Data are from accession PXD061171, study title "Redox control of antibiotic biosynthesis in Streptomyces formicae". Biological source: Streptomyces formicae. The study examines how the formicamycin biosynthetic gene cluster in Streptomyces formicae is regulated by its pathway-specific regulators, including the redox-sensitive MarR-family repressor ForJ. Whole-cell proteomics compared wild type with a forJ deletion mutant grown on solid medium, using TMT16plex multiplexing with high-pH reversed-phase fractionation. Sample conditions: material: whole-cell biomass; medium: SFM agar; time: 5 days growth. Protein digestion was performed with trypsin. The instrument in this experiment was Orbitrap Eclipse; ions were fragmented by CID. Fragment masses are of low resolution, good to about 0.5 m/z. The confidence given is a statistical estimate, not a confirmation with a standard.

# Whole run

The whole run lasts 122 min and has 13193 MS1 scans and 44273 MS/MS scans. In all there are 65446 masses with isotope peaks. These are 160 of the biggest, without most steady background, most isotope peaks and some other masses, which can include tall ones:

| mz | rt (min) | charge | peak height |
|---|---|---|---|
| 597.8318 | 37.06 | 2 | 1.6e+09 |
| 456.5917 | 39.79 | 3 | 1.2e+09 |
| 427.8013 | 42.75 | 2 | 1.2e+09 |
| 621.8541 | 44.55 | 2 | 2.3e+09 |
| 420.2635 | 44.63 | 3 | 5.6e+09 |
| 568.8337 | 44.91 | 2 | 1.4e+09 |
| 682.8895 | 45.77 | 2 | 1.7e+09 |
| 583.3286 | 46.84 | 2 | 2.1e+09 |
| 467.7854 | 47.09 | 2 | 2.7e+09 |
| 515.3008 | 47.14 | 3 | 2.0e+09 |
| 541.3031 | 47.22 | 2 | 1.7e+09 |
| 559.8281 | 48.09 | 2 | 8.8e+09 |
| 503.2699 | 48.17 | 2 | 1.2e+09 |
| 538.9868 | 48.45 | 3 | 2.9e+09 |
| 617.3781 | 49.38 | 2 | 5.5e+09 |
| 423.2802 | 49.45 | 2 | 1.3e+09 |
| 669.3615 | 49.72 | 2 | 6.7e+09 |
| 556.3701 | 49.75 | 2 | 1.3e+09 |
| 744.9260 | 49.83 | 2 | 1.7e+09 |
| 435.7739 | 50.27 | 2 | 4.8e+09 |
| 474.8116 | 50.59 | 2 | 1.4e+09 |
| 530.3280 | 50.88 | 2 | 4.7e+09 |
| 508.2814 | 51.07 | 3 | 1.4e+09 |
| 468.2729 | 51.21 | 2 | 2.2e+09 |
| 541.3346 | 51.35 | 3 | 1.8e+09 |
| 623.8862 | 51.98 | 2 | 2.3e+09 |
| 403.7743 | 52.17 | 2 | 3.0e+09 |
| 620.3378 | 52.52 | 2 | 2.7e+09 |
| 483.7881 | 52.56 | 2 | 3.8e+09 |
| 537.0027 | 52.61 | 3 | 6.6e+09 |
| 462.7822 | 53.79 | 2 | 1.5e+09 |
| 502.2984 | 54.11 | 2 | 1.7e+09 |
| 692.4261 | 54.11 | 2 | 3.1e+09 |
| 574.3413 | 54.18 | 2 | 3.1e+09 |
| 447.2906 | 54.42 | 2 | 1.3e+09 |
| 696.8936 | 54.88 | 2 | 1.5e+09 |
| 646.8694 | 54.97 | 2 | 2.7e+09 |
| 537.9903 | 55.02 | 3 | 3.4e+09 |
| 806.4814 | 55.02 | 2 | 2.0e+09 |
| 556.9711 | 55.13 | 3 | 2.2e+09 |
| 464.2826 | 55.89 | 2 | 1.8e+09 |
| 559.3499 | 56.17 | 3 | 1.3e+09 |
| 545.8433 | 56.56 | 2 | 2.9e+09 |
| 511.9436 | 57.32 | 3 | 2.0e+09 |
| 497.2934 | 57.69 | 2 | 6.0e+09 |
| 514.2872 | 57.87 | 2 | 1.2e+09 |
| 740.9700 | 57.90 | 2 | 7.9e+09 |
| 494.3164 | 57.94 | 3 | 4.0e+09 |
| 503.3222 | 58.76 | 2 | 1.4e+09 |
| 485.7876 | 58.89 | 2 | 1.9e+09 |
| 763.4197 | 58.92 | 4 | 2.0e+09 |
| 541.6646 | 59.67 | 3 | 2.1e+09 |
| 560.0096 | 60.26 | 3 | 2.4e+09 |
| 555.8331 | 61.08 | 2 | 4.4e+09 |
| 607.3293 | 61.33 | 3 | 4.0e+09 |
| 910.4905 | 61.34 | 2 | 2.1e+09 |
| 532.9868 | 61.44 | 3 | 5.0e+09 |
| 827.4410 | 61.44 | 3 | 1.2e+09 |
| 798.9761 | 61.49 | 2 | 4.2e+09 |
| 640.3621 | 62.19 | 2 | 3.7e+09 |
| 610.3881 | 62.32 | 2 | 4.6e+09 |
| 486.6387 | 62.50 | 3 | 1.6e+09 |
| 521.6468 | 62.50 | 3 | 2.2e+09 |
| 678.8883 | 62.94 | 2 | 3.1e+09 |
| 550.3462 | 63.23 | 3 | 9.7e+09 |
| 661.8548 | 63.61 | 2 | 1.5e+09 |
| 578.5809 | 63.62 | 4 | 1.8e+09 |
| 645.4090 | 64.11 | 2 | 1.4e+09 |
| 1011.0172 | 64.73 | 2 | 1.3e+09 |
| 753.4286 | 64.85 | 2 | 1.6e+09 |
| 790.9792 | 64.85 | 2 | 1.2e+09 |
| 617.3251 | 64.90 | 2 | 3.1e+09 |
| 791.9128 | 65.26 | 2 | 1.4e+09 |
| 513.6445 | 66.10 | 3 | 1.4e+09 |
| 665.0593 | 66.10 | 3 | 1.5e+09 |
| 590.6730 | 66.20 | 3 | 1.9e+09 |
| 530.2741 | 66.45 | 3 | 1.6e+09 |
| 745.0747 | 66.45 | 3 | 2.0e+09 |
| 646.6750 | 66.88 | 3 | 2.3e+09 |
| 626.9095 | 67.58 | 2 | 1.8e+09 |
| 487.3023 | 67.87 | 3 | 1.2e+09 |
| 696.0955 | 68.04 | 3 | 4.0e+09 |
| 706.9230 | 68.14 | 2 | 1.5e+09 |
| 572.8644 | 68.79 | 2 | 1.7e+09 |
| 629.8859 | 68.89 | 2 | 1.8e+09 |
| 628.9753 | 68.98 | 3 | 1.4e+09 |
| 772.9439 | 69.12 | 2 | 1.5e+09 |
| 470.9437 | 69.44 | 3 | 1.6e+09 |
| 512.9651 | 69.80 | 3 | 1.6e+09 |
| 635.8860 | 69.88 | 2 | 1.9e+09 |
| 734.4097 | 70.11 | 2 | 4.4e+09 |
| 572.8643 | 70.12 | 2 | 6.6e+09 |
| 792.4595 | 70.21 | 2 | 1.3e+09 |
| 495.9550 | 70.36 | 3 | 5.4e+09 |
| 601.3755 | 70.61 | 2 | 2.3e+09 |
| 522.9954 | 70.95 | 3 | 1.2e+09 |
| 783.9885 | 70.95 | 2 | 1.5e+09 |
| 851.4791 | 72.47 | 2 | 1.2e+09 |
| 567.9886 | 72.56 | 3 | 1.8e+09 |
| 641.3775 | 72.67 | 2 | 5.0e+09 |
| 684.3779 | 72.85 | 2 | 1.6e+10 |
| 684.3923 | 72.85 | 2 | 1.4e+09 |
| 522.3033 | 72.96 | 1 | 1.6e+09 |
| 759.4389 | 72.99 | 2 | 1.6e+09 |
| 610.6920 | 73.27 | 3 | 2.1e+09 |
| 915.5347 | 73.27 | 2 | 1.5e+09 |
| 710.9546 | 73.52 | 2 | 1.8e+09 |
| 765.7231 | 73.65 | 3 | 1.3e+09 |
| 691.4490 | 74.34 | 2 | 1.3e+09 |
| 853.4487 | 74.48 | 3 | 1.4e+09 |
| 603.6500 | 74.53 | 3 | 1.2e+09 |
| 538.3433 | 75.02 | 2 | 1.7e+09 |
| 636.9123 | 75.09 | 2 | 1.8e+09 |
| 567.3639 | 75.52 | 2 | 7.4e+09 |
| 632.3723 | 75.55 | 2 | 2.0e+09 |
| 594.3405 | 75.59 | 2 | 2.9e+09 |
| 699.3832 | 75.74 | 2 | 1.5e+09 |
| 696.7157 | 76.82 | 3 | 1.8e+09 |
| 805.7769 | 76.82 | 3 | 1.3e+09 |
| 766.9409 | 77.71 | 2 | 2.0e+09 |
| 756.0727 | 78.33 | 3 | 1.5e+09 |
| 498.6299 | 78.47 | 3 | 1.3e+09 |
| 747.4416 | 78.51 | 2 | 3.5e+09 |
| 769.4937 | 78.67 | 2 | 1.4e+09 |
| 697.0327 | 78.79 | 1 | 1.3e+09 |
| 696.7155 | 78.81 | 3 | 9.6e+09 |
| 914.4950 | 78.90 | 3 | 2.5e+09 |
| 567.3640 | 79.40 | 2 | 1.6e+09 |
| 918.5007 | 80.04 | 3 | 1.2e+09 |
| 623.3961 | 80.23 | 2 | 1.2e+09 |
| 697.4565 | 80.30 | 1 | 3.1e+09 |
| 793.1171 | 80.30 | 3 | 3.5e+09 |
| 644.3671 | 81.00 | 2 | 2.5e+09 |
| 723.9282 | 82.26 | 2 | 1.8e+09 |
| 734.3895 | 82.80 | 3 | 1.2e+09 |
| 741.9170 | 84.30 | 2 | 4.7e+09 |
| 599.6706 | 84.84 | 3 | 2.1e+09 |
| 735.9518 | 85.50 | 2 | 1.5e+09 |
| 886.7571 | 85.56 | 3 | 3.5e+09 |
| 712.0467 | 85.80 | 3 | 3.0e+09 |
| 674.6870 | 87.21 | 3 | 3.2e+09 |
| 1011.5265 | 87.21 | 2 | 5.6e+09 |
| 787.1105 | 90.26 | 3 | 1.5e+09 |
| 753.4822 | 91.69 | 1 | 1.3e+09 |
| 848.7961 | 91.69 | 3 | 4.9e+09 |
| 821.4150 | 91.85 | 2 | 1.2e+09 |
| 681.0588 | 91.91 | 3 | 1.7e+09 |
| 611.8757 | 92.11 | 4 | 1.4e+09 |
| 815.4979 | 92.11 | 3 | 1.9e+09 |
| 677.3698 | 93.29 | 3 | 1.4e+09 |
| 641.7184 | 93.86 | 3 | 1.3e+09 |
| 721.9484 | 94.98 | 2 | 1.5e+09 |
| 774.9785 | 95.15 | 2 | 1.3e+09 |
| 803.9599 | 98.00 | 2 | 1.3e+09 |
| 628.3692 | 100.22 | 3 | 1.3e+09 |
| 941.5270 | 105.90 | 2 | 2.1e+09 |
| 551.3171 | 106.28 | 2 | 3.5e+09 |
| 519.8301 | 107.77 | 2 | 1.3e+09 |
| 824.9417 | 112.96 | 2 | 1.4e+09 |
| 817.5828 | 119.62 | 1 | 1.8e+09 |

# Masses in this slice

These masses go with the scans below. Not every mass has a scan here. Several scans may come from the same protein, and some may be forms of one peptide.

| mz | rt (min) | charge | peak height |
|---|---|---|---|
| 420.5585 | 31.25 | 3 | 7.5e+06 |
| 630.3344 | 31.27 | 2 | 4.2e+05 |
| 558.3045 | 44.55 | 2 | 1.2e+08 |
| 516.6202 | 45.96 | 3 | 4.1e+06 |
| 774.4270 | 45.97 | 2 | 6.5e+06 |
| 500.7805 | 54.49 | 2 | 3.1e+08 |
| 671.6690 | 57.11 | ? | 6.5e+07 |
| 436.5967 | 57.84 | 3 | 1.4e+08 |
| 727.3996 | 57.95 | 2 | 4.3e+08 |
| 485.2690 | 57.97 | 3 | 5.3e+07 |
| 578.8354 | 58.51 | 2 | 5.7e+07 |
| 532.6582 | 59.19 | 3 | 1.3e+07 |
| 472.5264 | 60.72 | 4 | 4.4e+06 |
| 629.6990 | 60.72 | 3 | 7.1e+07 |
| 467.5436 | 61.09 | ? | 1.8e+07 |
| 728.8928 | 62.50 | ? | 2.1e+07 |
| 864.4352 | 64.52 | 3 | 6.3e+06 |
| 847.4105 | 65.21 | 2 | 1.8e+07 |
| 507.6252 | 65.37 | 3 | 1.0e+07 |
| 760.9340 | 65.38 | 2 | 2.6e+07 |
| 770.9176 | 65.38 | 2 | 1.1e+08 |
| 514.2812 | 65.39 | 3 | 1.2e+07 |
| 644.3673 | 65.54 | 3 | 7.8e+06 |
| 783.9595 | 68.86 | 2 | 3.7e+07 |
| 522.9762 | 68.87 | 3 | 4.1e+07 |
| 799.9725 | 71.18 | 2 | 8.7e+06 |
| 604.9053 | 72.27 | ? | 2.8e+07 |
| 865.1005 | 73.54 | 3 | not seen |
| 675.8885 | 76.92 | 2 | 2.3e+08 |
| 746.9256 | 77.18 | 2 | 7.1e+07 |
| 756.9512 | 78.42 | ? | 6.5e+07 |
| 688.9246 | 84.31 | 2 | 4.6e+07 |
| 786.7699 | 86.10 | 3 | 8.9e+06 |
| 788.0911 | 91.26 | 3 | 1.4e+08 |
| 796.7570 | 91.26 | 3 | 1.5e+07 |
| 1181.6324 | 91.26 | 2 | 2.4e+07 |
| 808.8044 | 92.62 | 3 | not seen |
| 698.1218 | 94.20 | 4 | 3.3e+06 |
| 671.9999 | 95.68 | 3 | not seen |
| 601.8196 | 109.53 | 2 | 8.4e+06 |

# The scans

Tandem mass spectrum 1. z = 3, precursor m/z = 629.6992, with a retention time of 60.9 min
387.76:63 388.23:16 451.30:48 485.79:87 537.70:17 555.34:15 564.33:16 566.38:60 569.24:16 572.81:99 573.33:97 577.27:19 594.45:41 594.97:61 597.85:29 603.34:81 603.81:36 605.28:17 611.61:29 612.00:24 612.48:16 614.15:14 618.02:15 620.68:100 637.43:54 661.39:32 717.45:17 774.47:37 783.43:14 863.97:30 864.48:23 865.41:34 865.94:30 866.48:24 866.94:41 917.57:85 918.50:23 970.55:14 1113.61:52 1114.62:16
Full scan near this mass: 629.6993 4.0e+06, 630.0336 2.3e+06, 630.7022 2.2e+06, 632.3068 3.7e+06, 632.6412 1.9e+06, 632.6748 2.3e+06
Peak assignments: 451.30: y(1) | 566.38: y(2) | 637.43: y(3) | 774.47: y(4) | 387.76: y(4)^2 | 970.55: y(6) | 485.79: y(6)^2 | 717.45: b(4) | 917.57: b(6) | 1113.61: b(8) | 661.39: b(10)^2 | 918.50: b(6)+i | 1114.62: b(8)+i
Top candidate: (+304.21)-VELAAEPVHADK(+304.21)
How sure: very strong, 99%
Could also be: nothing close
Source protein: TldD family protein, Actinobacterial subgroup (KY5_1721, A0A291Q4W2)

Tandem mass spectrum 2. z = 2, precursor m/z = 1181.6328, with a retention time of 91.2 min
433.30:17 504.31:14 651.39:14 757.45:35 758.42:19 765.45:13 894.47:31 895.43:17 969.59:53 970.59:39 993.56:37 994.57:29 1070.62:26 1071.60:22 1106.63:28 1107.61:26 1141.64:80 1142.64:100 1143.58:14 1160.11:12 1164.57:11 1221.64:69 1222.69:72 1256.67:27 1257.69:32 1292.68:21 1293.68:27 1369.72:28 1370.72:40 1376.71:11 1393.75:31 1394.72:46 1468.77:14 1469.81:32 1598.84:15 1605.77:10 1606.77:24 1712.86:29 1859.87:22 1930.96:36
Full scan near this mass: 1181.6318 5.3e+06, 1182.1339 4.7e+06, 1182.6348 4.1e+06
Peak assignments: 757.45: y(7) | 969.59: y(9) | 1070.62: y(10) | 1141.64: y(11) | 1256.67: y(12) | 1369.72: y(13) | 1468.77: y(14) | 433.30: b(1) | 504.31: b(2) | 651.39: b(3) | 765.45: b(4) | 894.47: b(5) | 993.56: b(6) | 1106.63: b(7) | 1221.64: b(8) | 1292.68: b(9) | 1393.75: b(10) | 1605.77: b(12) | 1376.71: b(10)-NH3 | 758.42: y(7)+i | 895.43: b(5)+i | 970.59: y(9)+i | 994.57: b(6)+i | 1071.60: y(10)+i
Top candidate: (+304.21)-QAFNEVLDATPDEVALGIR
How sure: very strong, 99%
Could also be: nothing close
Source protein: Putative secreted protein (KY5_6592c, A0A291QIJ2)

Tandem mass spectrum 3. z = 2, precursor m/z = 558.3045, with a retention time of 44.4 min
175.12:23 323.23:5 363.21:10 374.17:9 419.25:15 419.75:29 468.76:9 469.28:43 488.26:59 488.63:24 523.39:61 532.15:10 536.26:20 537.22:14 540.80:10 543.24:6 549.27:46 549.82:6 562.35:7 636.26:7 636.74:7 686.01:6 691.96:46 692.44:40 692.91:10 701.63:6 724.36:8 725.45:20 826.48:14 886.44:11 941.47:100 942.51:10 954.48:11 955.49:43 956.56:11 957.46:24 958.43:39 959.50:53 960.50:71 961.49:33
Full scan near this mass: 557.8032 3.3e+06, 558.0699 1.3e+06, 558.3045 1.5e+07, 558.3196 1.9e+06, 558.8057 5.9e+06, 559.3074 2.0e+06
Peak assignments: 175.12: y(1) | 724.36: y(6) | 562.35: b(3) | 725.45: b(4) | 826.48: b(5) | 941.47: b(6) | 374.17: y(3)-NH3 | 536.26: y(4)-H2O | 549.27: precursor-H2O^2 | 942.51: b(6)+i
Top candidate: (+304.21)-SGLYTDR
How sure: very strong, 99%
Could also be: nothing close
Source protein: Putative secreted protein (KY5_6592c, A0A291QIJ2)

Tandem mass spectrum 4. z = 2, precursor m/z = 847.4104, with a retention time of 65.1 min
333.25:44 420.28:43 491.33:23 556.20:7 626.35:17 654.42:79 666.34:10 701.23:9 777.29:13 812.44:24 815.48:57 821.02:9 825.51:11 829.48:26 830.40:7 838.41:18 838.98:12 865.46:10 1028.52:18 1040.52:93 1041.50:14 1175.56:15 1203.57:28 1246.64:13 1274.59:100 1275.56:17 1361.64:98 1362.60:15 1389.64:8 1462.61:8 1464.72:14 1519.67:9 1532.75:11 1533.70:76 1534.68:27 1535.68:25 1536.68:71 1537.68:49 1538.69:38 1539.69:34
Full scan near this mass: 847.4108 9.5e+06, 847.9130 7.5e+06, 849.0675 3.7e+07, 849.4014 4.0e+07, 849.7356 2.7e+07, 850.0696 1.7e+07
Peak assignments: 333.25: y(3) | 666.34: y(6) | 829.48: y(7) | 1040.52: y(9) | 1203.57: y(10) | 1274.59: y(11) | 420.28: b(1) | 491.33: b(2) | 654.42: b(3) | 865.46: b(5) | 1028.52: b(6) | 1175.56: b(7) | 1246.64: b(8) | 1361.64: b(9) | 1462.61: b(10) | 1519.67: b(11) | 812.44: y(7)-NH3 | 626.35: a(3) | 838.41: precursor-H2O^2 | 830.40: y(7)+i | 1041.50: y(9)+i | 1275.56: y(11)+i | 1362.60: b(9)+i
Top candidate: (+304.21)-DAYPNYFADTGR
How sure: very strong, 99%
Could also be: nothing close
Source protein: RelA/SpoT domain protein (KY5_6240, A0A291QI73)

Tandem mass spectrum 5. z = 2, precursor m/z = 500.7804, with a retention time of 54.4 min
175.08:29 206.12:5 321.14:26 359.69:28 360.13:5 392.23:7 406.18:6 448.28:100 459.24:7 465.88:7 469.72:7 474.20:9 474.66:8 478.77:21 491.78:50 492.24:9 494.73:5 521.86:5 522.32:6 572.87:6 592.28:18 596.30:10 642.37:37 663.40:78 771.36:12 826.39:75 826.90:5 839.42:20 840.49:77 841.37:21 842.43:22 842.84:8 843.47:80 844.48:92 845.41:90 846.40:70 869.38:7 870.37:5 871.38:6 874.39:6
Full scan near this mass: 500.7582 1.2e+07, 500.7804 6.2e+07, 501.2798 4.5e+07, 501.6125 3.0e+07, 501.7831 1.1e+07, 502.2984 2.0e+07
Peak assignments: -
Top candidate: not identified

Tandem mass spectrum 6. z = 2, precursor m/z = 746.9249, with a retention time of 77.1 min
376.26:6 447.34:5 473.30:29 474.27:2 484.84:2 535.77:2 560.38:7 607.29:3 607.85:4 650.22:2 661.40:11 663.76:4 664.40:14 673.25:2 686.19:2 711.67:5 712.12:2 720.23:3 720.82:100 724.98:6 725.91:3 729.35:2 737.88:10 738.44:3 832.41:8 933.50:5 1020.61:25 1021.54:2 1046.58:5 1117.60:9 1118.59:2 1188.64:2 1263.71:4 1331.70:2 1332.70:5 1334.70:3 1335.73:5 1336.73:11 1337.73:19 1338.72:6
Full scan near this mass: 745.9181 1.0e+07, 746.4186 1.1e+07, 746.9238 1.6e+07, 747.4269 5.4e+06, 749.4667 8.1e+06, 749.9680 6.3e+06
Peak assignments: 473.30: y(5) | 832.41: y(8) | 933.50: y(9) | 1046.58: y(10) | 1117.60: y(11) | 376.26: b(1) | 447.34: b(2) | 560.38: b(3) | 661.40: b(4) | 1020.61: b(7) | 737.88: precursor-H2O^2 | 474.27: y(5)+i | 1021.54: b(7)+i | 1118.59: y(11)+i
Top candidate: (+304.21)-AALTPFDAGLGR
How sure: strong, 85%
Could also be: anything else [very weak, 15%]
Source protein: Aminomethyltransferase (gcvT, A0A291QGS8)

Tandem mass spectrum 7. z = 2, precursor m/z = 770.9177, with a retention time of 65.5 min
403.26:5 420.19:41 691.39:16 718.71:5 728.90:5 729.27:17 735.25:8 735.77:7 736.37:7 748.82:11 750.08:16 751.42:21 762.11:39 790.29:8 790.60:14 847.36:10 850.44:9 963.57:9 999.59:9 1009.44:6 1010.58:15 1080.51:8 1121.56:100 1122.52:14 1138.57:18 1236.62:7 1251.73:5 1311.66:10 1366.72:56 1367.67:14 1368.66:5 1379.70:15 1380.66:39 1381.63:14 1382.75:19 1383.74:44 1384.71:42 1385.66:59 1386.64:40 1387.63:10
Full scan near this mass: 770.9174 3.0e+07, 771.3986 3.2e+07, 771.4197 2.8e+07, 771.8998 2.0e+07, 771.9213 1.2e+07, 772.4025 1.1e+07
Peak assignments: 403.26: y(3) | 751.42: y(6) | 850.44: y(7) | 963.57: y(8) | 1121.56: y(10) | 420.19: b(1) | 691.39: b(4) | 790.60: b(5) | 847.36: b(6) | 1010.58: b(7) | 1138.57: b(8) | 1251.73: b(9) | 1366.72: b(10) | 762.11: precursor-H2O^2 | 1122.52: y(10)+i | 1367.67: b(10)+i
Top candidate: (+304.21)-DGTLVGYQLDR
How sure: very strong, 99%
Could also be: nothing close
Source protein: TldD family protein, Actinobacterial subgroup (KY5_1721, A0A291Q4W2)

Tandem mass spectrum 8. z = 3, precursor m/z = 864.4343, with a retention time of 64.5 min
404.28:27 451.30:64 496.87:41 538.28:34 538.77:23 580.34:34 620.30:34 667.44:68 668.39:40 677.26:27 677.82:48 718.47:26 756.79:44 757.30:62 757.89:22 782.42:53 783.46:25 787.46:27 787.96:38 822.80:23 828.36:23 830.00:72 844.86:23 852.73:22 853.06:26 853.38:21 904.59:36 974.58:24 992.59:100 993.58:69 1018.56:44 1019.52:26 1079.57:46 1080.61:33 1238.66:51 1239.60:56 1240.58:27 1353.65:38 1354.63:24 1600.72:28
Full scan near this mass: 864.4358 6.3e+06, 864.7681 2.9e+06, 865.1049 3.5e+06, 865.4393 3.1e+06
Peak assignments: 451.30: y(1) | 580.34: y(2) | 667.44: y(3) | 782.42: y(4) | 992.59: y(6) | 496.87: y(6)^2 | 1079.57: y(7) | 1239.60: y(8) | 1353.65: y(9) | 677.82: y(9)^2 | 787.46: y(11)^2 | 844.86: y(12)^2 | 404.28: b(1) | 718.47: b(4) | 904.59: b(6) | 1018.56: b(7) | 538.77: b(8)^2 | 1238.66: b(9) | 757.30: b(11)^2 | 974.58: y(6)-H2O | 620.30: b(9)^2 or y(8)^2 | 783.46: y(4)+i | 993.58: y(6)+i | 1019.52: b(7)+i | 1080.61: y(7)+i | 1240.58: y(8)+i | 1354.63: y(9)+i
Top candidate: (+304.21)-VSVQDANGYNC(+57.02)SPLDSEK(+304.21)
How sure: very strong, 99%
Could also be: nothing close
Source protein: Uncharacterized protein (KY5_4073, A0A291QBK8)

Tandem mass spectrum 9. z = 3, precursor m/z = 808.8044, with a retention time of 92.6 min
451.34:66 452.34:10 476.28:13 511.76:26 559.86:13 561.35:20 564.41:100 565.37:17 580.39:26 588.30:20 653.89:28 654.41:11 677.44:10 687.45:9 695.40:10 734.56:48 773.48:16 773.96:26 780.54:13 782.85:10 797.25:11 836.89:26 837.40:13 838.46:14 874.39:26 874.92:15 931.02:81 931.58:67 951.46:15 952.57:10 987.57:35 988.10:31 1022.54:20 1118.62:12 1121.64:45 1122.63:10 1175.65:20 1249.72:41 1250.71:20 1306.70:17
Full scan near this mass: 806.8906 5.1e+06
Peak assignments: 451.34: y(1) | 564.41: y(2) | 677.44: y(3) | 734.56: y(4) | 1118.62: y(8) | 559.86: y(8)^2 | 1175.65: y(9) | 588.30: y(9)^2 | 654.41: b(3) | 838.46: b(5) | 951.46: b(6) | 476.28: b(6)^2 | 1022.54: b(7) | 1121.64: b(8) | 1249.72: b(9) | 1306.70: b(10) | 653.89: b(10)^2 | 874.39: b(15)^2 | 931.02: b(16)^2 | 987.57: b(17)^2 | 836.89: b(14)-H2O^2 | 511.76: b(7)^2 or y(7)^2 | 452.34: y(1)+i | 565.37: y(2)+i | 952.57: b(6)+i | 1122.63: b(8)+i | 1250.71: b(9)+i
Top candidate: (+304.21)-DAYALLAVQGPESAGILK(+304.21)
How sure: very strong, 99%
Could also be: nothing close
Source protein: Aminomethyltransferase (gcvT, A0A291QGS8)

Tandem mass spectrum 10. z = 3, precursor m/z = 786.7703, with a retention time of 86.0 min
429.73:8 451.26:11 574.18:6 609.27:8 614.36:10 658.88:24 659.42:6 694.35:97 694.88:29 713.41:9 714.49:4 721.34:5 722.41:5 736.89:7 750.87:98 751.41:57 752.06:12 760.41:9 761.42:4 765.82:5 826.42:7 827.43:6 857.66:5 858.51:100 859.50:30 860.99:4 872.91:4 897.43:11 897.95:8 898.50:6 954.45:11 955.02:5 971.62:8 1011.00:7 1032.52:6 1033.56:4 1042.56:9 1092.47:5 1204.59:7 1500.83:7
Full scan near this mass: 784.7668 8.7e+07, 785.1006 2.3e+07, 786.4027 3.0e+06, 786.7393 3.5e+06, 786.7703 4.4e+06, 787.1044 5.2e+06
Peak assignments: 451.26: y(1) | 614.36: y(2) | 858.51: y(4) | 429.73: y(4)^2 | 971.62: y(5) | 1042.56: y(6) | 826.42: b(5) | 609.27: b(8)^2 | 658.88: b(9)^2 | 694.35: b(10)^2 | 1500.83: b(11) | 750.87: b(11)^2 | 872.91: b(13)^2 | 954.45: b(14)^2 | 859.50: y(4)+i
Top candidate: (+304.21)-GTHEPYEVVALPFYK(+304.21)
How sure: very strong, 99%
Could also be: nothing close
Source protein: Aminomethyltransferase (gcvT, A0A291QGS8)

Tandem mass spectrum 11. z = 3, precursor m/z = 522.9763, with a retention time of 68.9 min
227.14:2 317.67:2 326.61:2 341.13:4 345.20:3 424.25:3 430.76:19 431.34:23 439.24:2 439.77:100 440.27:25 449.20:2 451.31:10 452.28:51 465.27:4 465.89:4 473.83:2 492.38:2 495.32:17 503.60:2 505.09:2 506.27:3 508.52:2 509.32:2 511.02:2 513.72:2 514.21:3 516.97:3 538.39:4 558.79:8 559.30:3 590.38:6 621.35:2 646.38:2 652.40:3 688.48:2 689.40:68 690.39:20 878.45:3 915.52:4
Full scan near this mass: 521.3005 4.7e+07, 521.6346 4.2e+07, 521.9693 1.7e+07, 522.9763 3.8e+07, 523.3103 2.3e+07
Peak assignments: 451.31: y(1) | 538.39: y(2) | 652.40: y(3) | 326.61: y(3)^2 | 878.45: y(5) | 439.77: y(5)^2 | 590.38: b(2) | 689.40: b(3) | 915.52: b(5) | 558.79: b(7)^2 | 430.76: y(5)-H2O^2 | 506.27: b(6)-H2O^2 | 516.97: precursor-H2O^3 | 690.39: b(3)+i
Top candidate: (+304.21)-WVVPENSK(+304.21)
How sure: very strong, 99%
Could also be: nothing close
Source protein: RelA/SpoT domain protein (KY5_6240, A0A291QI73)

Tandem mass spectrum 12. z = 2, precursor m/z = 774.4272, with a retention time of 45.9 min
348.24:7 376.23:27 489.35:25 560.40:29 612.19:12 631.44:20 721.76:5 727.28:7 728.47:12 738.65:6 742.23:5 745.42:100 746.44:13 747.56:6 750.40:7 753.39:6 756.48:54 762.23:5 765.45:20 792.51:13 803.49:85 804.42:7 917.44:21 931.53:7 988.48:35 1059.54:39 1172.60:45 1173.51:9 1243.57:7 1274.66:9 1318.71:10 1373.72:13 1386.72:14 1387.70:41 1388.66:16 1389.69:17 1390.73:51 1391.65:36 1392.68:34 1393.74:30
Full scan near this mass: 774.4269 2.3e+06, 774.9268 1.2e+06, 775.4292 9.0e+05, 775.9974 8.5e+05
Peak assignments: 745.42: y(8) | 917.44: y(10) | 988.48: y(11) | 1059.54: y(12) | 1172.60: y(13) | 376.23: b(1) | 489.35: b(2) | 631.44: b(4) | 803.49: b(6) | 931.53: b(7) | 1274.66: b(12) | 1373.72: b(13) | 727.28: y(8)-H2O | 728.47: y(8)-NH3 | 348.24: a(1) | 560.40: b(3) or y(6) | 765.45: precursor-H2O^2 | 746.44: y(8)+i | 804.42: b(6)+i | 1173.51: y(13)+i
Top candidate: (+304.21)-ALAAGDQGSGAAVR
How sure: very strong, 99%
Could also be: nothing close
Source protein: Zinc finger CGNR domain-containing protein (KY5_4257, A0A291QCV0)

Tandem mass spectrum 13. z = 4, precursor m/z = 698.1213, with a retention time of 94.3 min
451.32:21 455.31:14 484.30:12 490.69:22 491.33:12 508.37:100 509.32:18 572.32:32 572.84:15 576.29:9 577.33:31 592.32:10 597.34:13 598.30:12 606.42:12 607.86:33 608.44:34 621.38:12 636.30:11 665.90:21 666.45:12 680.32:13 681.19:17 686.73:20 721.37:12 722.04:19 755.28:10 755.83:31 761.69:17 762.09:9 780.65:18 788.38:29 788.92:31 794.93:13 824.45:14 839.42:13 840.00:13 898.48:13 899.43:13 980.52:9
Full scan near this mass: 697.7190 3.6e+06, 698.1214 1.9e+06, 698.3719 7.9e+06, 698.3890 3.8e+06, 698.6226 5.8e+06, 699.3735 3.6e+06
Peak assignments: 451.32: y(1) | 508.37: y(2) | 621.38: y(3) | 788.92: y(12)^2 | 980.52: b(7) | 572.32: b(8)^2 | 607.86: b(9)^2 | 636.30: b(10)^2 | 839.42: b(14)^2 | 509.32: y(2)+i
Top candidate: (+304.21)-ALGYEAAYAGTSFATFDQLGK(+304.21)
How sure: strong, 90%
Could also be: nothing close
Source protein: TldD family protein, Actinobacterial subgroup (KY5_1721, A0A291Q4W2)

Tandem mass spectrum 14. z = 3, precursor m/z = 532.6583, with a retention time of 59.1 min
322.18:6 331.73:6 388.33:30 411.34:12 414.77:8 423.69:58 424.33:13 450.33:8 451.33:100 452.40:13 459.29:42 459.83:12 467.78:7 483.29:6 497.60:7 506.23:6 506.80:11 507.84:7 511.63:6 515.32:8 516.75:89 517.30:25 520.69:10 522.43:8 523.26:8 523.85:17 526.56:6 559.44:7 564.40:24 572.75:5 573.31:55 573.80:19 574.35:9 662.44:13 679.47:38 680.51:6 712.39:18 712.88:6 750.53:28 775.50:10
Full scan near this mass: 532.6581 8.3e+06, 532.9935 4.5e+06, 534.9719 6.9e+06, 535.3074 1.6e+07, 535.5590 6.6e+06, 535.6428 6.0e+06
Peak assignments: 451.33: y(1) | 750.53: y(4) | 411.34: y(5)^2 | 467.78: y(6)^2 | 516.75: y(7)^2 | 662.44: b(3) | 775.50: b(4) | 388.33: b(4)^2 | 423.69: b(5)^2 | 523.85: b(7)^2 | 573.31: b(8)^2 | 414.77: b(5)-H2O^2 | 564.40: b(8)-H2O^2 | 452.40: y(1)+i
Top candidate: (+304.21)-MEPLAISVK(+304.21)
How sure: weak, 50%
Could also be: anything else [weak, 50%]
Source protein: Ribosome small subunit-stimulated GTPase EngC (KY5_6207, A0A291QIG0), if the peptide is right

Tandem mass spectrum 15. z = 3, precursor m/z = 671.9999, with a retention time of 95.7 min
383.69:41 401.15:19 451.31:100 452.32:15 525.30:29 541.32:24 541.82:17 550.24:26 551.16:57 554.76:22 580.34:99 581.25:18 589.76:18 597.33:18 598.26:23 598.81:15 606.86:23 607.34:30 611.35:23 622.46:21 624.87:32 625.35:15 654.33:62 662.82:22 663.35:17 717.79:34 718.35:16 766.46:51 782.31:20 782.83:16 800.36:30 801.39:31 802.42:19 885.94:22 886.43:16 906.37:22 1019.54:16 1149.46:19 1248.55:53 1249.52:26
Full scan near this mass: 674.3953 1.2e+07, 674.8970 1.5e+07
Peak assignments: 451.31: y(1) | 580.34: y(2) | 766.46: y(3) | 383.69: y(3)^2 | 554.76: y(6)^2 | 611.35: y(7)^2 | 401.15: b(3) | 906.37: b(7) | 1149.46: b(9) | 1248.55: b(10) | 624.87: b(10)^2 | 717.79: b(11)^2 | 782.31: b(12)^2 | 452.32: y(1)+i | 581.25: y(2)+i | 1249.52: b(10)+i
Top candidate: DVWNDYIDQVWEK(+304.21)
How sure: very strong, 99%
Could also be: nothing close
Source protein: GH64 domain-containing protein (KY5_7068c, A0A291QKP8)

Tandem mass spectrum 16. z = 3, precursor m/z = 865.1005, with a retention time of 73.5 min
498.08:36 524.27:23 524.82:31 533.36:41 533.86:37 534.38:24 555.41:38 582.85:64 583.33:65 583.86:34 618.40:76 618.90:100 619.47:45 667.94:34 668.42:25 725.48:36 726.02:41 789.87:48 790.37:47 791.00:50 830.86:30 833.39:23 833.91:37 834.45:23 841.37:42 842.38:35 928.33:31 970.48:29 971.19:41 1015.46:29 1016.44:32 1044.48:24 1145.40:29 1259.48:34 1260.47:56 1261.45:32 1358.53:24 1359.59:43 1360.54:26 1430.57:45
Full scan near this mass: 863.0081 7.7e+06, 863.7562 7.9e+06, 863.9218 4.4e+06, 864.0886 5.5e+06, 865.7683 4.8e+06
Peak assignments: 841.37: y(7) | 928.33: y(8) | 1015.46: y(9) | 1259.48: y(11) | 1358.53: y(12) | 555.41: b(2) | 498.08: b(6)^2 | 533.36: b(7)^2 | 582.85: b(8)^2 | 618.40: b(9)^2 | 667.94: b(10)^2 | 725.48: b(11)^2 | 789.87: b(12)^2 | 833.91: b(13)^2 | 970.48: b(16)^2
Top candidate: (+304.21)-LHPQLTAVAVDESSGEFDSMR
How sure: very strong, 99%
Could also be: nothing close
Source protein: TldD family protein, Actinobacterial subgroup (KY5_1721, A0A291Q4W2)

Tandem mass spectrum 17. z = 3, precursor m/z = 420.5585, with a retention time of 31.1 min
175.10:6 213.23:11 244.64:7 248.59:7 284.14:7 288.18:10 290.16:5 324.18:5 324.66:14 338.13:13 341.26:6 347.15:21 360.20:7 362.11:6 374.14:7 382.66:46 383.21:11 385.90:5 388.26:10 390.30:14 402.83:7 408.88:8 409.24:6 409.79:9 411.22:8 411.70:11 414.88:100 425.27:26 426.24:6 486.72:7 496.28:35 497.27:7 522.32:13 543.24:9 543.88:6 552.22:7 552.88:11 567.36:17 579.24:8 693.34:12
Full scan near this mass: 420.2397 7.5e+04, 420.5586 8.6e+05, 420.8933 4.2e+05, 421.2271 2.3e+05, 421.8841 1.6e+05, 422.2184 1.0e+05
Peak assignments: 175.10: y(1) | 288.18: y(2) | 425.27: y(3) | 213.23: y(3)^2 | 496.28: y(4) | 248.59: y(4)^2 | 567.36: y(5) | 284.14: y(5)^2 | 341.26: y(6)^2 | 362.11: b(1) | 522.32: b(2) | 579.24: b(3) | 693.34: b(4) | 347.15: b(4)^2 | 382.66: b(5)^2 | 486.72: b(7)^2 | 543.24: b(8)^2 | 338.13: b(4)-H2O^2 | 409.24: b(6)-H2O^2 | 414.88: precursor-H2O^3 | 426.24: y(3)+i | 497.27: y(4)+i
Top candidate: (+304.21)-GC(+57.02)GNAAHLR
How sure: very strong, 99%
Could also be: nothing close
Source protein: Zinc finger CGNR domain-containing protein (KY5_4257, A0A291QCV0)

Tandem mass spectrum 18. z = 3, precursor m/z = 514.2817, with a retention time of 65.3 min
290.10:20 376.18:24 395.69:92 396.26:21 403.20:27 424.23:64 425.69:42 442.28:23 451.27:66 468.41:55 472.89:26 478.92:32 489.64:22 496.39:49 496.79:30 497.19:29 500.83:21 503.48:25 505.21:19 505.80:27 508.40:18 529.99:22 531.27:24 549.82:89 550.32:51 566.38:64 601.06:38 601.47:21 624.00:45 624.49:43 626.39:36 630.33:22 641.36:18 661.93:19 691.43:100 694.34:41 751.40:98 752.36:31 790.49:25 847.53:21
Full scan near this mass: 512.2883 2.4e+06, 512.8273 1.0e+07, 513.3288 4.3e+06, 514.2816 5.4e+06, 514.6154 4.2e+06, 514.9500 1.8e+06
Same neutral mass as scan 7, in a different charge state and at about the same time. The peaks in common include that scan's b(4), b(5), b(6), y(3) and y(6).
Peak assignments: 290.10: y(2) | 403.20: y(3) | 531.27: y(4) | 694.34: y(5) | 751.40: y(6) | 376.18: y(6)^2 | 425.69: y(7)^2 | 691.43: b(4) | 790.49: b(5) | 395.69: b(5)^2 | 847.53: b(6) | 424.23: b(6)^2 | 505.80: b(7)^2 | 626.39: b(9)^2 | 496.79: b(7)-H2O^2 | 550.32: a(3) | 508.40: precursor-H2O^3 | 752.36: y(6)+i
Top candidate: (+304.21)-DGTLVGYQLDR
How sure: very strong, 99%
Could also be: nothing close
Source protein: TldD family protein, Actinobacterial subgroup (KY5_1721, A0A291Q4W2)

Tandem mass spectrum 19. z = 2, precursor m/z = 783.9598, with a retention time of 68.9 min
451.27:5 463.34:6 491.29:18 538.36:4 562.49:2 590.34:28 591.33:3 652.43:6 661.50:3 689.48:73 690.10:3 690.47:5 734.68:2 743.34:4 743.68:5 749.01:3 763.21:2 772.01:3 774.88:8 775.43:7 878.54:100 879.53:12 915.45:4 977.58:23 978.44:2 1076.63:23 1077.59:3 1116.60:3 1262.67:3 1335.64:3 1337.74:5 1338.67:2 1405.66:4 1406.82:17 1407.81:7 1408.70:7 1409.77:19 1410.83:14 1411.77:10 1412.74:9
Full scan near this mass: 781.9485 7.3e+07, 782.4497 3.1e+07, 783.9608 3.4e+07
Same neutral mass as scan 11, at another charge and at about the same time. The peaks in common include that scan's b(2), b(3), b(5), y(1), y(2), y(3) and y(5).
Peak assignments: 451.27: y(1) | 538.36: y(2) | 652.43: y(3) | 878.54: y(5) | 977.58: y(6) | 1076.63: y(7) | 491.29: b(1) | 590.34: b(2) | 689.48: b(3) | 915.45: b(5) | 1116.60: b(7) | 463.34: a(1) | 562.49: a(2) | 661.50: a(3) | 774.88: precursor-H2O^2 | 591.33: b(2)+i | 879.53: y(5)+i | 978.44: y(6)+i | 1077.59: y(7)+i
Top candidate: (+304.21)-WVVPENSK(+304.21)
How sure: very strong, 99%
Could also be: nothing close
Source protein: RelA/SpoT domain protein (KY5_6240, A0A291QI73)

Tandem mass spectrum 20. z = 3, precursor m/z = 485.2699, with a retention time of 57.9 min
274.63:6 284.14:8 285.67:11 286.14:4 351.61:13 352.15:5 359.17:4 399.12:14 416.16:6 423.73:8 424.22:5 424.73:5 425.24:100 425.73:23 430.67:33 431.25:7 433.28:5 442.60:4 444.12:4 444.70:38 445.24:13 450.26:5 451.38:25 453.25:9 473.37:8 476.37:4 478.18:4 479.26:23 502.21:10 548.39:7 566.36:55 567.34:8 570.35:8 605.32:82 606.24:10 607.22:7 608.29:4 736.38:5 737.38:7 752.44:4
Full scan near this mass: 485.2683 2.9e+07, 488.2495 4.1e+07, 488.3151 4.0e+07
Peak assignments: 451.38: y(1) | 566.36: y(2) | 752.44: y(3) | 425.24: y(4)^2 | 605.32: b(3) | 351.61: b(4)^2 | 444.70: b(5)^2 | 502.21: b(6)^2 | 433.28: y(1)-H2O | 548.39: y(2)-H2O | 479.26: precursor-H2O^3 | 567.34: y(2)+i | 606.24: b(3)+i
Top candidate: (+304.21)-DGQPWDK(+304.21)
How sure: strong, 95%
Could also be: nothing close
Source protein: GH64 domain-containing protein (KY5_7068c, A0A291QKP8)

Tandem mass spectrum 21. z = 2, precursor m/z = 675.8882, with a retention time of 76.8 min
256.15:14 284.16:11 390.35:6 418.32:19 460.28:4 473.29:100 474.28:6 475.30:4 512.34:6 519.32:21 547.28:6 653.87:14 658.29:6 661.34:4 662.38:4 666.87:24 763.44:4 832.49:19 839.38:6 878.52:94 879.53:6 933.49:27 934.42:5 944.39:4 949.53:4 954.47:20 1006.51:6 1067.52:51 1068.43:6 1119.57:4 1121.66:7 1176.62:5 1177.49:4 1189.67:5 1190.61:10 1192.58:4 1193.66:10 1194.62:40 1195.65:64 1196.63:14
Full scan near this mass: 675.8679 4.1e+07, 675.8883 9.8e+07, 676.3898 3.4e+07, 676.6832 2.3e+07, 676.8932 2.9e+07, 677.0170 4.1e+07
Against scan 6, this peptide measures about 142.07 Da lighter. The peaks in common include scan 6's y(5), y(8) and y(9). Moved by the same mass: that scan's b(3) to 418.32 (b(1) here), b(4) to 519.32 (b(2) here), b(7) to 878.52 (b(5) here).
Peak assignments: 473.29: y(5) | 832.49: y(8) | 933.49: y(9) | 418.32: b(1) | 519.32: b(2) | 763.44: b(4) | 878.52: b(5) | 949.53: b(6) | 1006.51: b(7) | 1119.57: b(8) | 1176.62: b(9) | 390.35: a(1) | 666.87: precursor-H2O^2 | 474.28: y(5)+i | 879.53: b(5)+i | 934.42: y(9)+i | 1177.49: b(9)+i
Top candidate: (+304.21)-LTPFDAGLGR
How sure: very strong, 99%
Could also be: nothing close
Source protein: Aminomethyltransferase (gcvT, A0A291QGS8)

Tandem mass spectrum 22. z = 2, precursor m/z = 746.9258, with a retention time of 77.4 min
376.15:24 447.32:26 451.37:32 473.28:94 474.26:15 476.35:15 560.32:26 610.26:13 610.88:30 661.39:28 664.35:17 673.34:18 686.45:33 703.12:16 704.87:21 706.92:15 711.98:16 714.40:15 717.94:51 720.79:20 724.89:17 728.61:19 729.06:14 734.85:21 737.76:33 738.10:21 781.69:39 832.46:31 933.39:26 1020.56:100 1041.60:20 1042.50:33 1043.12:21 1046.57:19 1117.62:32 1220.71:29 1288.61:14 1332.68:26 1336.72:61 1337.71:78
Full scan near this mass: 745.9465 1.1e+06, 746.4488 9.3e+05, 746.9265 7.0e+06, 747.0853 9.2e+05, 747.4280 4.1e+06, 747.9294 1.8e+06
The same precursor as scan 6 and at about the same time. Shared peaks include that scan's b(3), b(4), b(7), y(5), y(8), y(9), y(10) and y(11).
Peak assignments: 473.28: y(5) | 832.46: y(8) | 933.39: y(9) | 1046.57: y(10) | 1117.62: y(11) | 376.15: b(1) | 447.32: b(2) | 560.32: b(3) | 661.39: b(4) | 1020.56: b(7) | 737.76: precursor-H2O^2 | 474.26: y(5)+i
Top candidate: (+304.21)-AALTPFDAGLGR
How sure: strong, 85%
Could also be: anything else [very weak, 15%]
Source protein: Aminomethyltransferase (gcvT, A0A291QGS8)

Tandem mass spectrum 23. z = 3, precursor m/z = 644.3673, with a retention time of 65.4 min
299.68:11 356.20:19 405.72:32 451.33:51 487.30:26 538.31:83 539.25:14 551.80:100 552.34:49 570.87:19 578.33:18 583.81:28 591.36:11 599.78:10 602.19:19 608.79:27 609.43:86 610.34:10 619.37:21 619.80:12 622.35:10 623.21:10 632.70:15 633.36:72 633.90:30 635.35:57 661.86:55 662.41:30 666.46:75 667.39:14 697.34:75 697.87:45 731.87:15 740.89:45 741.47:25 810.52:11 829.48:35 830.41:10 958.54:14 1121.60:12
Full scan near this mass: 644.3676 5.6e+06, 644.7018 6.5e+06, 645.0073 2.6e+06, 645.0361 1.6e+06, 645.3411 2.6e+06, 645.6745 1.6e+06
Peak assignments: 451.33: y(1) | 538.31: y(2) | 609.43: y(3) | 666.46: y(4) | 829.48: y(5) | 958.54: y(6) | 1121.60: y(7) | 299.68: b(3)^2 | 356.20: b(4)^2 | 810.52: b(5) | 405.72: b(5)^2 | 487.30: b(6)^2 | 551.80: b(7)^2 | 633.36: b(8)^2 | 661.86: b(9)^2 | 697.34: b(10)^2 | 740.89: b(11)^2 | 591.36: y(3)-H2O | 731.87: b(11)-H2O^2 | 539.25: y(2)+i | 610.34: y(3)+i | 830.41: y(5)+i
Top candidate: (+304.21)-GVHLVYEYGASK(+304.21)
How sure: very strong, 99%
Could also be: nothing close
Source protein: RelA/SpoT domain protein (KY5_6240, A0A291QI73)

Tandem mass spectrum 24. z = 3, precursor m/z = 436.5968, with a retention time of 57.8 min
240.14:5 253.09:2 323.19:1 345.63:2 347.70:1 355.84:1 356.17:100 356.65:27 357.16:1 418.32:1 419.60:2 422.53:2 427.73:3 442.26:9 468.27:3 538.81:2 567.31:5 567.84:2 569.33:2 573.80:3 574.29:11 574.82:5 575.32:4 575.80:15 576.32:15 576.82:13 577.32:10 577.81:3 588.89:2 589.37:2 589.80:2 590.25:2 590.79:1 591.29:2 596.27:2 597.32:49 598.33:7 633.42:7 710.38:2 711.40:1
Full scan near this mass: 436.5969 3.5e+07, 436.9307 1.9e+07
Peak assignments: 442.26: y(4) | 356.17: y(6)^2 | 468.27: b(1) | 597.32: b(2) | 567.31: b(7)^2 | 569.33: a(2)
Top candidate: (+304.21)-YELRPLGR
How sure: very strong, 99%
Could also be: nothing close
Source protein: DNA-binding protein (KY5_6005, A0A291QHU6)

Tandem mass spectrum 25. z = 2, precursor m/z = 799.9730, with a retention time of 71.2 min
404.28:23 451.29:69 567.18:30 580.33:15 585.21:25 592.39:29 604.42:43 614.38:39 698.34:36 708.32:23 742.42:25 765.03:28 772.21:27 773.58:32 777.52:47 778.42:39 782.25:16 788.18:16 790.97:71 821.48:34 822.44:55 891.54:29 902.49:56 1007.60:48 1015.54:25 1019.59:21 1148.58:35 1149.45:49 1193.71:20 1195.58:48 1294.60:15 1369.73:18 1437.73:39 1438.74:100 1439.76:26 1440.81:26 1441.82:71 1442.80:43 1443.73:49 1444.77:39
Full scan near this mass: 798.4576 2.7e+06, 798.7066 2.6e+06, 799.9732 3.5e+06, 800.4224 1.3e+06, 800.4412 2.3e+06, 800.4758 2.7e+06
Peak assignments: 451.29: y(1) | 580.33: y(2) | 708.32: y(3) | 821.48: y(4) | 1007.60: y(5) | 1193.71: y(7) | 592.39: b(3) | 891.54: b(5) | 1019.59: b(6) | 1148.58: b(7) | 790.97: precursor-H2O^2
Top candidate: (+304.21)-TSVWLQEK(+304.21)
How sure: very strong, 99%
Could also be: nothing close
Source protein: Transcriptional regulator, TetR family (KY5_3936c, A0A291QBV2)

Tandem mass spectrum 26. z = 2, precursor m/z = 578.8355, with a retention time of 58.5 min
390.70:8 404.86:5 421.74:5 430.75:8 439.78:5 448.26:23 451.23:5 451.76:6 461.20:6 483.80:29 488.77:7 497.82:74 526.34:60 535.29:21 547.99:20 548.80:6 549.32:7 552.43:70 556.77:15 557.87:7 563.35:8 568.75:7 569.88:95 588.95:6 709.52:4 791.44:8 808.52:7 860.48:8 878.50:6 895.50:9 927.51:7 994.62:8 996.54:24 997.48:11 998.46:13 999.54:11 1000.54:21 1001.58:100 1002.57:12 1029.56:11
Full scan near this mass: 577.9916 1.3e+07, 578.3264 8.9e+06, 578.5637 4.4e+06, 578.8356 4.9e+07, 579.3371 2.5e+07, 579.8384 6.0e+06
Peak assignments: 448.26: y(5) | 549.32: y(6) | 461.20: b(1) | 709.52: b(3) | 808.52: b(4) | 895.50: b(5) | 994.62: b(6) | 497.82: b(6)^2 | 526.34: b(7)^2 | 791.44: b(4)-NH3 | 878.50: b(5)-NH3 | 569.88: precursor-H2O^2
Top candidate: (+304.21)-RFTVSVGS
How sure: very strong, 99%
Could also be: nothing close
Source protein: GH64 domain-containing protein (KY5_7068c, A0A291QKP8)

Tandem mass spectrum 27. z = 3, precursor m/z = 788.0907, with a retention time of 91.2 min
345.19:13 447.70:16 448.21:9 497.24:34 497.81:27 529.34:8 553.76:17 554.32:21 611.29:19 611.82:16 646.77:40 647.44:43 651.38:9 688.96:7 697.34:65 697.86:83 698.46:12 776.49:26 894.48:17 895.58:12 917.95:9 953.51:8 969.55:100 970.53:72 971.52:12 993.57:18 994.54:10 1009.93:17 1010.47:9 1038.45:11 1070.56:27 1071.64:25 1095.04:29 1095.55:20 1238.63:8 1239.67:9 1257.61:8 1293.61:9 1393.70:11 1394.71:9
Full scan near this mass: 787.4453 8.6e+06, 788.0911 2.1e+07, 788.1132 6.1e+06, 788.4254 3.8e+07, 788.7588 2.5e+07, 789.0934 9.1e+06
Same neutral mass as scan 2, in a different charge state and at about the same time. The peaks in common include scan 2's b(3), b(5), b(6), b(10), y(9) and y(10).
Peak assignments: 345.19: y(3) | 529.34: y(5) | 969.55: y(9) | 1070.56: y(10) | 651.38: b(3) | 894.48: b(5) | 447.70: b(5)^2 | 993.57: b(6) | 497.24: b(6)^2 | 646.77: b(9)^2 | 1393.70: b(10) | 697.86: b(10)^2 | 917.95: b(14)^2 | 1009.93: b(16)^2 | 1038.45: b(17)^2 | 1095.04: b(18)^2 | 1238.63: y(12)-H2O | 1239.67: y(12)-NH3 | 611.29: b(8)^2 or y(6)-NH3 | 895.58: b(5)+i | 970.53: y(9)+i | 994.54: b(6)+i | 1394.71: b(10)+i
Top candidate: (+304.21)-QAFNEVLDATPDEVALGIR
How sure: strong, 90%
Could also be: nothing close
Source protein: Putative secreted protein (KY5_6592c, A0A291QIJ2)

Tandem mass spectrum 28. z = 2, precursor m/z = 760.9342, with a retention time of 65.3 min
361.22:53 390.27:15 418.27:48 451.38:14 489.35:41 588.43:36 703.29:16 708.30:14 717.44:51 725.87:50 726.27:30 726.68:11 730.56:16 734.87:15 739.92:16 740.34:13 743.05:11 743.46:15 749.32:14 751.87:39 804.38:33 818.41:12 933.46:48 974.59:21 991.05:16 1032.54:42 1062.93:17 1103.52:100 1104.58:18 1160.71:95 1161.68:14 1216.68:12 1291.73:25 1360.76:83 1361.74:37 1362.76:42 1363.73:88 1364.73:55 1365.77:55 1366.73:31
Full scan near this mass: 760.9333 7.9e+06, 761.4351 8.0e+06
Peak assignments: 361.22: y(3) | 703.29: y(7) | 804.38: y(8) | 933.46: y(9) | 1032.54: y(10) | 1103.52: y(11) | 418.27: b(1) | 489.35: b(2) | 588.43: b(3) | 717.44: b(4) | 818.41: b(5) | 974.59: b(7) | 1160.71: b(9) | 390.27: a(1) | 751.87: precursor-H2O^2 | 1104.58: y(11)+i | 1161.68: b(9)+i
Top candidate: (+304.21)-LAVETGVADSVR
How sure: very strong, 99%
Could also be: nothing close
Source protein: phosphatidyl-myo-inositol dimannoside synthase (KY5_2117c, A0A291Q6L5)

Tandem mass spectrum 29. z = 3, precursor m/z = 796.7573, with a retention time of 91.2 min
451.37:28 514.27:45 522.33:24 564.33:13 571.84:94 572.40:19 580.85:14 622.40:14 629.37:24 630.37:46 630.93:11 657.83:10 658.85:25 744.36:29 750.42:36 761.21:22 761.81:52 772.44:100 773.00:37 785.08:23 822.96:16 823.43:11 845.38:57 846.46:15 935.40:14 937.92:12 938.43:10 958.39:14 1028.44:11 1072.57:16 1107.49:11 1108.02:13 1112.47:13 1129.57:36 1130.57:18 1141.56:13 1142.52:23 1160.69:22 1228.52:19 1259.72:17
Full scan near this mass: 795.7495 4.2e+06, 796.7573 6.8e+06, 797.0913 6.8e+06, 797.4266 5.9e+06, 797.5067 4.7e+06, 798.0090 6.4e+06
Peak assignments: 514.27: y(4) | 629.37: y(5) | 744.36: y(6) | 845.38: y(7) | 958.39: y(8) | 1072.57: y(9) | 1129.57: y(10) | 1228.52: y(11) | 935.40: y(17)^2 | 750.42: b(5) | 1160.69: b(9) | 1259.72: b(10) | 630.37: b(10)^2 | 658.85: b(11)^2 | 772.44: b(13)^2 | 822.96: b(14)^2 | 937.92: b(16)^2 | 1107.49: b(19)^2 | 846.46: y(7)+i | 1130.57: y(10)+i
Top candidate: (+304.21)-SAGETPLTVVGNLTDDPELR
How sure: very strong, 99%
Could also be: nothing close
Source protein: Single-stranded DNA-binding protein (KY5_2580, A0A291Q7S6)

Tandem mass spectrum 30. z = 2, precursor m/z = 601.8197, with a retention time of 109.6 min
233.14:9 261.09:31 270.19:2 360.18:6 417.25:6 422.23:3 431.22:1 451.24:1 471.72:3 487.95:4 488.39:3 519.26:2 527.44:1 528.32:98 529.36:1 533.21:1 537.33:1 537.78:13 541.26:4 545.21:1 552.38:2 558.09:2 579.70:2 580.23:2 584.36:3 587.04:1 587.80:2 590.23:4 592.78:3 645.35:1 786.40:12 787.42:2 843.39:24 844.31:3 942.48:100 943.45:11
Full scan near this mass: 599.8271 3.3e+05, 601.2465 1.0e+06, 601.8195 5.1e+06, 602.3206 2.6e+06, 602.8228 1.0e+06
Peak assignments: -
Top candidate: no peptide assigned

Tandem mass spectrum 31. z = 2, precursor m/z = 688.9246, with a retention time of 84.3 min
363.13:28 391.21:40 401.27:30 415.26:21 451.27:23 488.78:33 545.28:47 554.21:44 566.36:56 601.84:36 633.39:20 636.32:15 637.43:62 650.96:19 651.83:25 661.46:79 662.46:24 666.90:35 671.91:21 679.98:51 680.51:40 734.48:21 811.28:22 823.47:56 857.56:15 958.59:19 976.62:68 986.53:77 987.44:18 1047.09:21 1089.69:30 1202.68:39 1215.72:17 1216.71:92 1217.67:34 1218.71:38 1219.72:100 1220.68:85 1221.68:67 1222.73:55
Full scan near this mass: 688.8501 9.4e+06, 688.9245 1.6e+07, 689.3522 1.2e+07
Peak assignments: 401.27: y(3) | 857.56: y(7) | 958.59: y(8) | 633.39: b(3) | 734.48: b(4) | 976.62: b(6) | 1089.69: b(7) | 1202.68: b(8) | 391.21: a(1) | 679.98: precursor-H2O^2
Top candidate: (+304.21)-NTLTLELLR
How sure: very strong, 99%
Could also be: nothing close
Source protein: RelA/SpoT domain protein (KY5_6240, A0A291QI73)

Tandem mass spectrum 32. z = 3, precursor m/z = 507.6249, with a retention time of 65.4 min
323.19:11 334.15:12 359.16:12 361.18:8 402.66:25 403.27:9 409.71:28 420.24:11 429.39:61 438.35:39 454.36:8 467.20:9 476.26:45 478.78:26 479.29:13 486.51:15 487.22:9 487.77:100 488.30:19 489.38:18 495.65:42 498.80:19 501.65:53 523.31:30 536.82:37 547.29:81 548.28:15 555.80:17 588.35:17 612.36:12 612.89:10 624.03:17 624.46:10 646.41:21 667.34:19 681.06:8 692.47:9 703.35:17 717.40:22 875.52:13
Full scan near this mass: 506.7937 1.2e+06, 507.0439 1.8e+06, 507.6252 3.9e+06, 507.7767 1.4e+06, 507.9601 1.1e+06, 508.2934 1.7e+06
The same neutral mass as scan 28, in a different charge state and at about the same time. The peaks in common include scan 28's b(3), b(4), y(3) and y(7).
Peak assignments: 361.18: y(3) | 476.26: y(4) | 547.29: y(5) | 646.41: y(6) | 703.35: y(7) | 402.66: y(8)^2 | 467.20: y(9)^2 | 588.35: b(3) | 717.40: b(4) | 875.52: b(6) | 438.35: b(6)^2 | 487.77: b(7)^2 | 523.31: b(8)^2 | 624.46: b(10)^2 | 429.39: b(6)-H2O^2 | 478.78: b(7)-H2O^2 | 501.65: precursor-H2O^3 | 548.28: y(5)+i
Top candidate: (+304.21)-LAVETGVADSVR
How sure: very strong, 99%
Could also be: nothing close
Source protein: phosphatidyl-myo-inositol dimannoside synthase (KY5_2117c, A0A291Q6L5)

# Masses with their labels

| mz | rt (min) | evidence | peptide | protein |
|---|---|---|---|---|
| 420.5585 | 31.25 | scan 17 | (+304.21)-GC(+57.02)GNAAHLR | Zinc finger CGNR domain-containing protein (A0A291QCV0) |
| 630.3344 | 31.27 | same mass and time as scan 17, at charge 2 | (+304.21)-GC(+57.02)GNAAHLR | Zinc finger CGNR domain-containing protein (A0A291QCV0) |
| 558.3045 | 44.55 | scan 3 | (+304.21)-SGLYTDR | Putative secreted protein (A0A291QIJ2) |
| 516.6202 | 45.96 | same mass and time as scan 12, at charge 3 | (+304.21)-ALAAGDQGSGAAVR | Zinc finger CGNR domain-containing protein (A0A291QCV0) |
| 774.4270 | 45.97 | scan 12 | (+304.21)-ALAAGDQGSGAAVR | Zinc finger CGNR domain-containing protein (A0A291QCV0) |
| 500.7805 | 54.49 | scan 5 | unknown | - |
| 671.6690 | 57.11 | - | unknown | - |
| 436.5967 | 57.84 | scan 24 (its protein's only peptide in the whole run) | (+304.21)-YELRPLGR | DNA-binding protein (A0A291QHU6) (rests on one peptide) |
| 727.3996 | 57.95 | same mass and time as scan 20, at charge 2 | (+304.21)-DGQPWDK(+304.21) | GH64 domain-containing protein (A0A291QKP8) |
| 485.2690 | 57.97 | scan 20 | (+304.21)-DGQPWDK(+304.21) | GH64 domain-containing protein (A0A291QKP8) |
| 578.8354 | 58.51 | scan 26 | (+304.21)-RFTVSVGS | GH64 domain-containing protein (A0A291QKP8) |
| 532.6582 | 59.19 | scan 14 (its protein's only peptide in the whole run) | (+304.21)-MEPLAISVK(+304.21) (only a guess) | Ribosome small subunit-stimulated GTPase EngC (A0A291QIG0), if the peptide is right (rests on one peptide) |
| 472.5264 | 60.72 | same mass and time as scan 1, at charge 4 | (+304.21)-VELAAEPVHADK(+304.21) | TldD family protein, Actinobacterial subgroup (A0A291Q4W2) |
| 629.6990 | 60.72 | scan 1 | (+304.21)-VELAAEPVHADK(+304.21) | TldD family protein, Actinobacterial subgroup (A0A291Q4W2) |
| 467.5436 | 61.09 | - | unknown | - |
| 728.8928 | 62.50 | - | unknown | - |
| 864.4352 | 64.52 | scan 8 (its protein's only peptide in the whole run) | (+304.21)-VSVQDANGYNC(+57.02)SPLDSEK(+304.21) | Uncharacterized protein (A0A291QBK8) (rests on one peptide) |
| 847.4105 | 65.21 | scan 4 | (+304.21)-DAYPNYFADTGR | RelA/SpoT domain protein (A0A291QI73) |
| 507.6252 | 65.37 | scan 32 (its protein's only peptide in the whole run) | (+304.21)-LAVETGVADSVR | phosphatidyl-myo-inositol dimannoside synthase (A0A291Q6L5) (rests on one peptide) |
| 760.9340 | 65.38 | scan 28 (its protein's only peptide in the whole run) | (+304.21)-LAVETGVADSVR | phosphatidyl-myo-inositol dimannoside synthase (A0A291Q6L5) (rests on one peptide) |
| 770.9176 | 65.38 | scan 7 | (+304.21)-DGTLVGYQLDR | TldD family protein, Actinobacterial subgroup (A0A291Q4W2) |
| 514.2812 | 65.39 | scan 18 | (+304.21)-DGTLVGYQLDR | TldD family protein, Actinobacterial subgroup (A0A291Q4W2) |
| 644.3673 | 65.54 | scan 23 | (+304.21)-GVHLVYEYGASK(+304.21) | RelA/SpoT domain protein (A0A291QI73) |
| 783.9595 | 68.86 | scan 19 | (+304.21)-WVVPENSK(+304.21) | RelA/SpoT domain protein (A0A291QI73) |
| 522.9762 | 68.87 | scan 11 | (+304.21)-WVVPENSK(+304.21) | RelA/SpoT domain protein (A0A291QI73) |
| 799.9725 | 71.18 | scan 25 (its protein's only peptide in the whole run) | (+304.21)-TSVWLQEK(+304.21) | Transcriptional regulator, TetR family (A0A291QBV2) (rests on one peptide) |
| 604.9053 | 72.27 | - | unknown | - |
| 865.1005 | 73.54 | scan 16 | (+304.21)-LHPQLTAVAVDESSGEFDSMR | TldD family protein, Actinobacterial subgroup (A0A291Q4W2) |
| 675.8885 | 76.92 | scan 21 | (+304.21)-LTPFDAGLGR | gcvT |
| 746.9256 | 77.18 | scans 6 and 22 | (+304.21)-AALTPFDAGLGR | gcvT |
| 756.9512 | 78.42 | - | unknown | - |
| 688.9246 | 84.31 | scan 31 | (+304.21)-NTLTLELLR | RelA/SpoT domain protein (A0A291QI73) |
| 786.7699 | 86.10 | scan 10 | (+304.21)-GTHEPYEVVALPFYK(+304.21) | gcvT |
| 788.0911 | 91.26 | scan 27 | (+304.21)-QAFNEVLDATPDEVALGIR | Putative secreted protein (A0A291QIJ2) |
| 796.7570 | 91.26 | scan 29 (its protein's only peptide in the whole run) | (+304.21)-SAGETPLTVVGNLTDDPELR | Single-stranded DNA-binding protein (A0A291Q7S6) (rests on one peptide) |
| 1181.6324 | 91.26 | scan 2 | (+304.21)-QAFNEVLDATPDEVALGIR | Putative secreted protein (A0A291QIJ2) |
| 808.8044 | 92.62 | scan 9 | (+304.21)-DAYALLAVQGPESAGILK(+304.21) | gcvT |
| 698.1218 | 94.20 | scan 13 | (+304.21)-ALGYEAAYAGTSFATFDQLGK(+304.21) | TldD family protein, Actinobacterial subgroup (A0A291Q4W2) |
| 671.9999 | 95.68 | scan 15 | DVWNDYIDQVWEK(+304.21) | GH64 domain-containing protein (A0A291QKP8) |
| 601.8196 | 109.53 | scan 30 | unknown | - |

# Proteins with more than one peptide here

- Scans 1, 7, 13, 16 and 18: 4 peptides of TldD family protein, Actinobacterial subgroup (KY5_1721, A0A291Q4W2). These scans cover residues 113-124, 190-210, 281-301 and 341-351 of its 507 residues.
- Scans 2, 3 and 27: 2 peptides of Putative secreted protein (KY5_6592c, A0A291QIJ2). These scans cover residues 69-87 and 261-267 of its 431 residues.
- Scans 4, 11, 19, 23 and 31: 4 peptides of RelA/SpoT domain protein (KY5_6240, A0A291QI73). These scans cover residues 4-11, 147-158, 266-274 and 320-331 of its 340 residues.
- Scans 6, 9, 10, 21 and 22: 4 peptides of Aminomethyltransferase (gcvT, A0A291QGS8). These scans cover residues 143-160, 249-260 and 357-371 of its 374 residues.
- Scans 12 and 17: 2 peptides of Zinc finger CGNR domain-containing protein (KY5_4257, A0A291QCV0). These scans cover residues 95-108 and 184-192 of its 202 residues.
- Scans 15, 20 and 26: 3 peptides of GH64 domain-containing protein (KY5_7068c, A0A291QKP8). These scans cover residues 215-221, 255-267 and 405-412 of its 412 residues.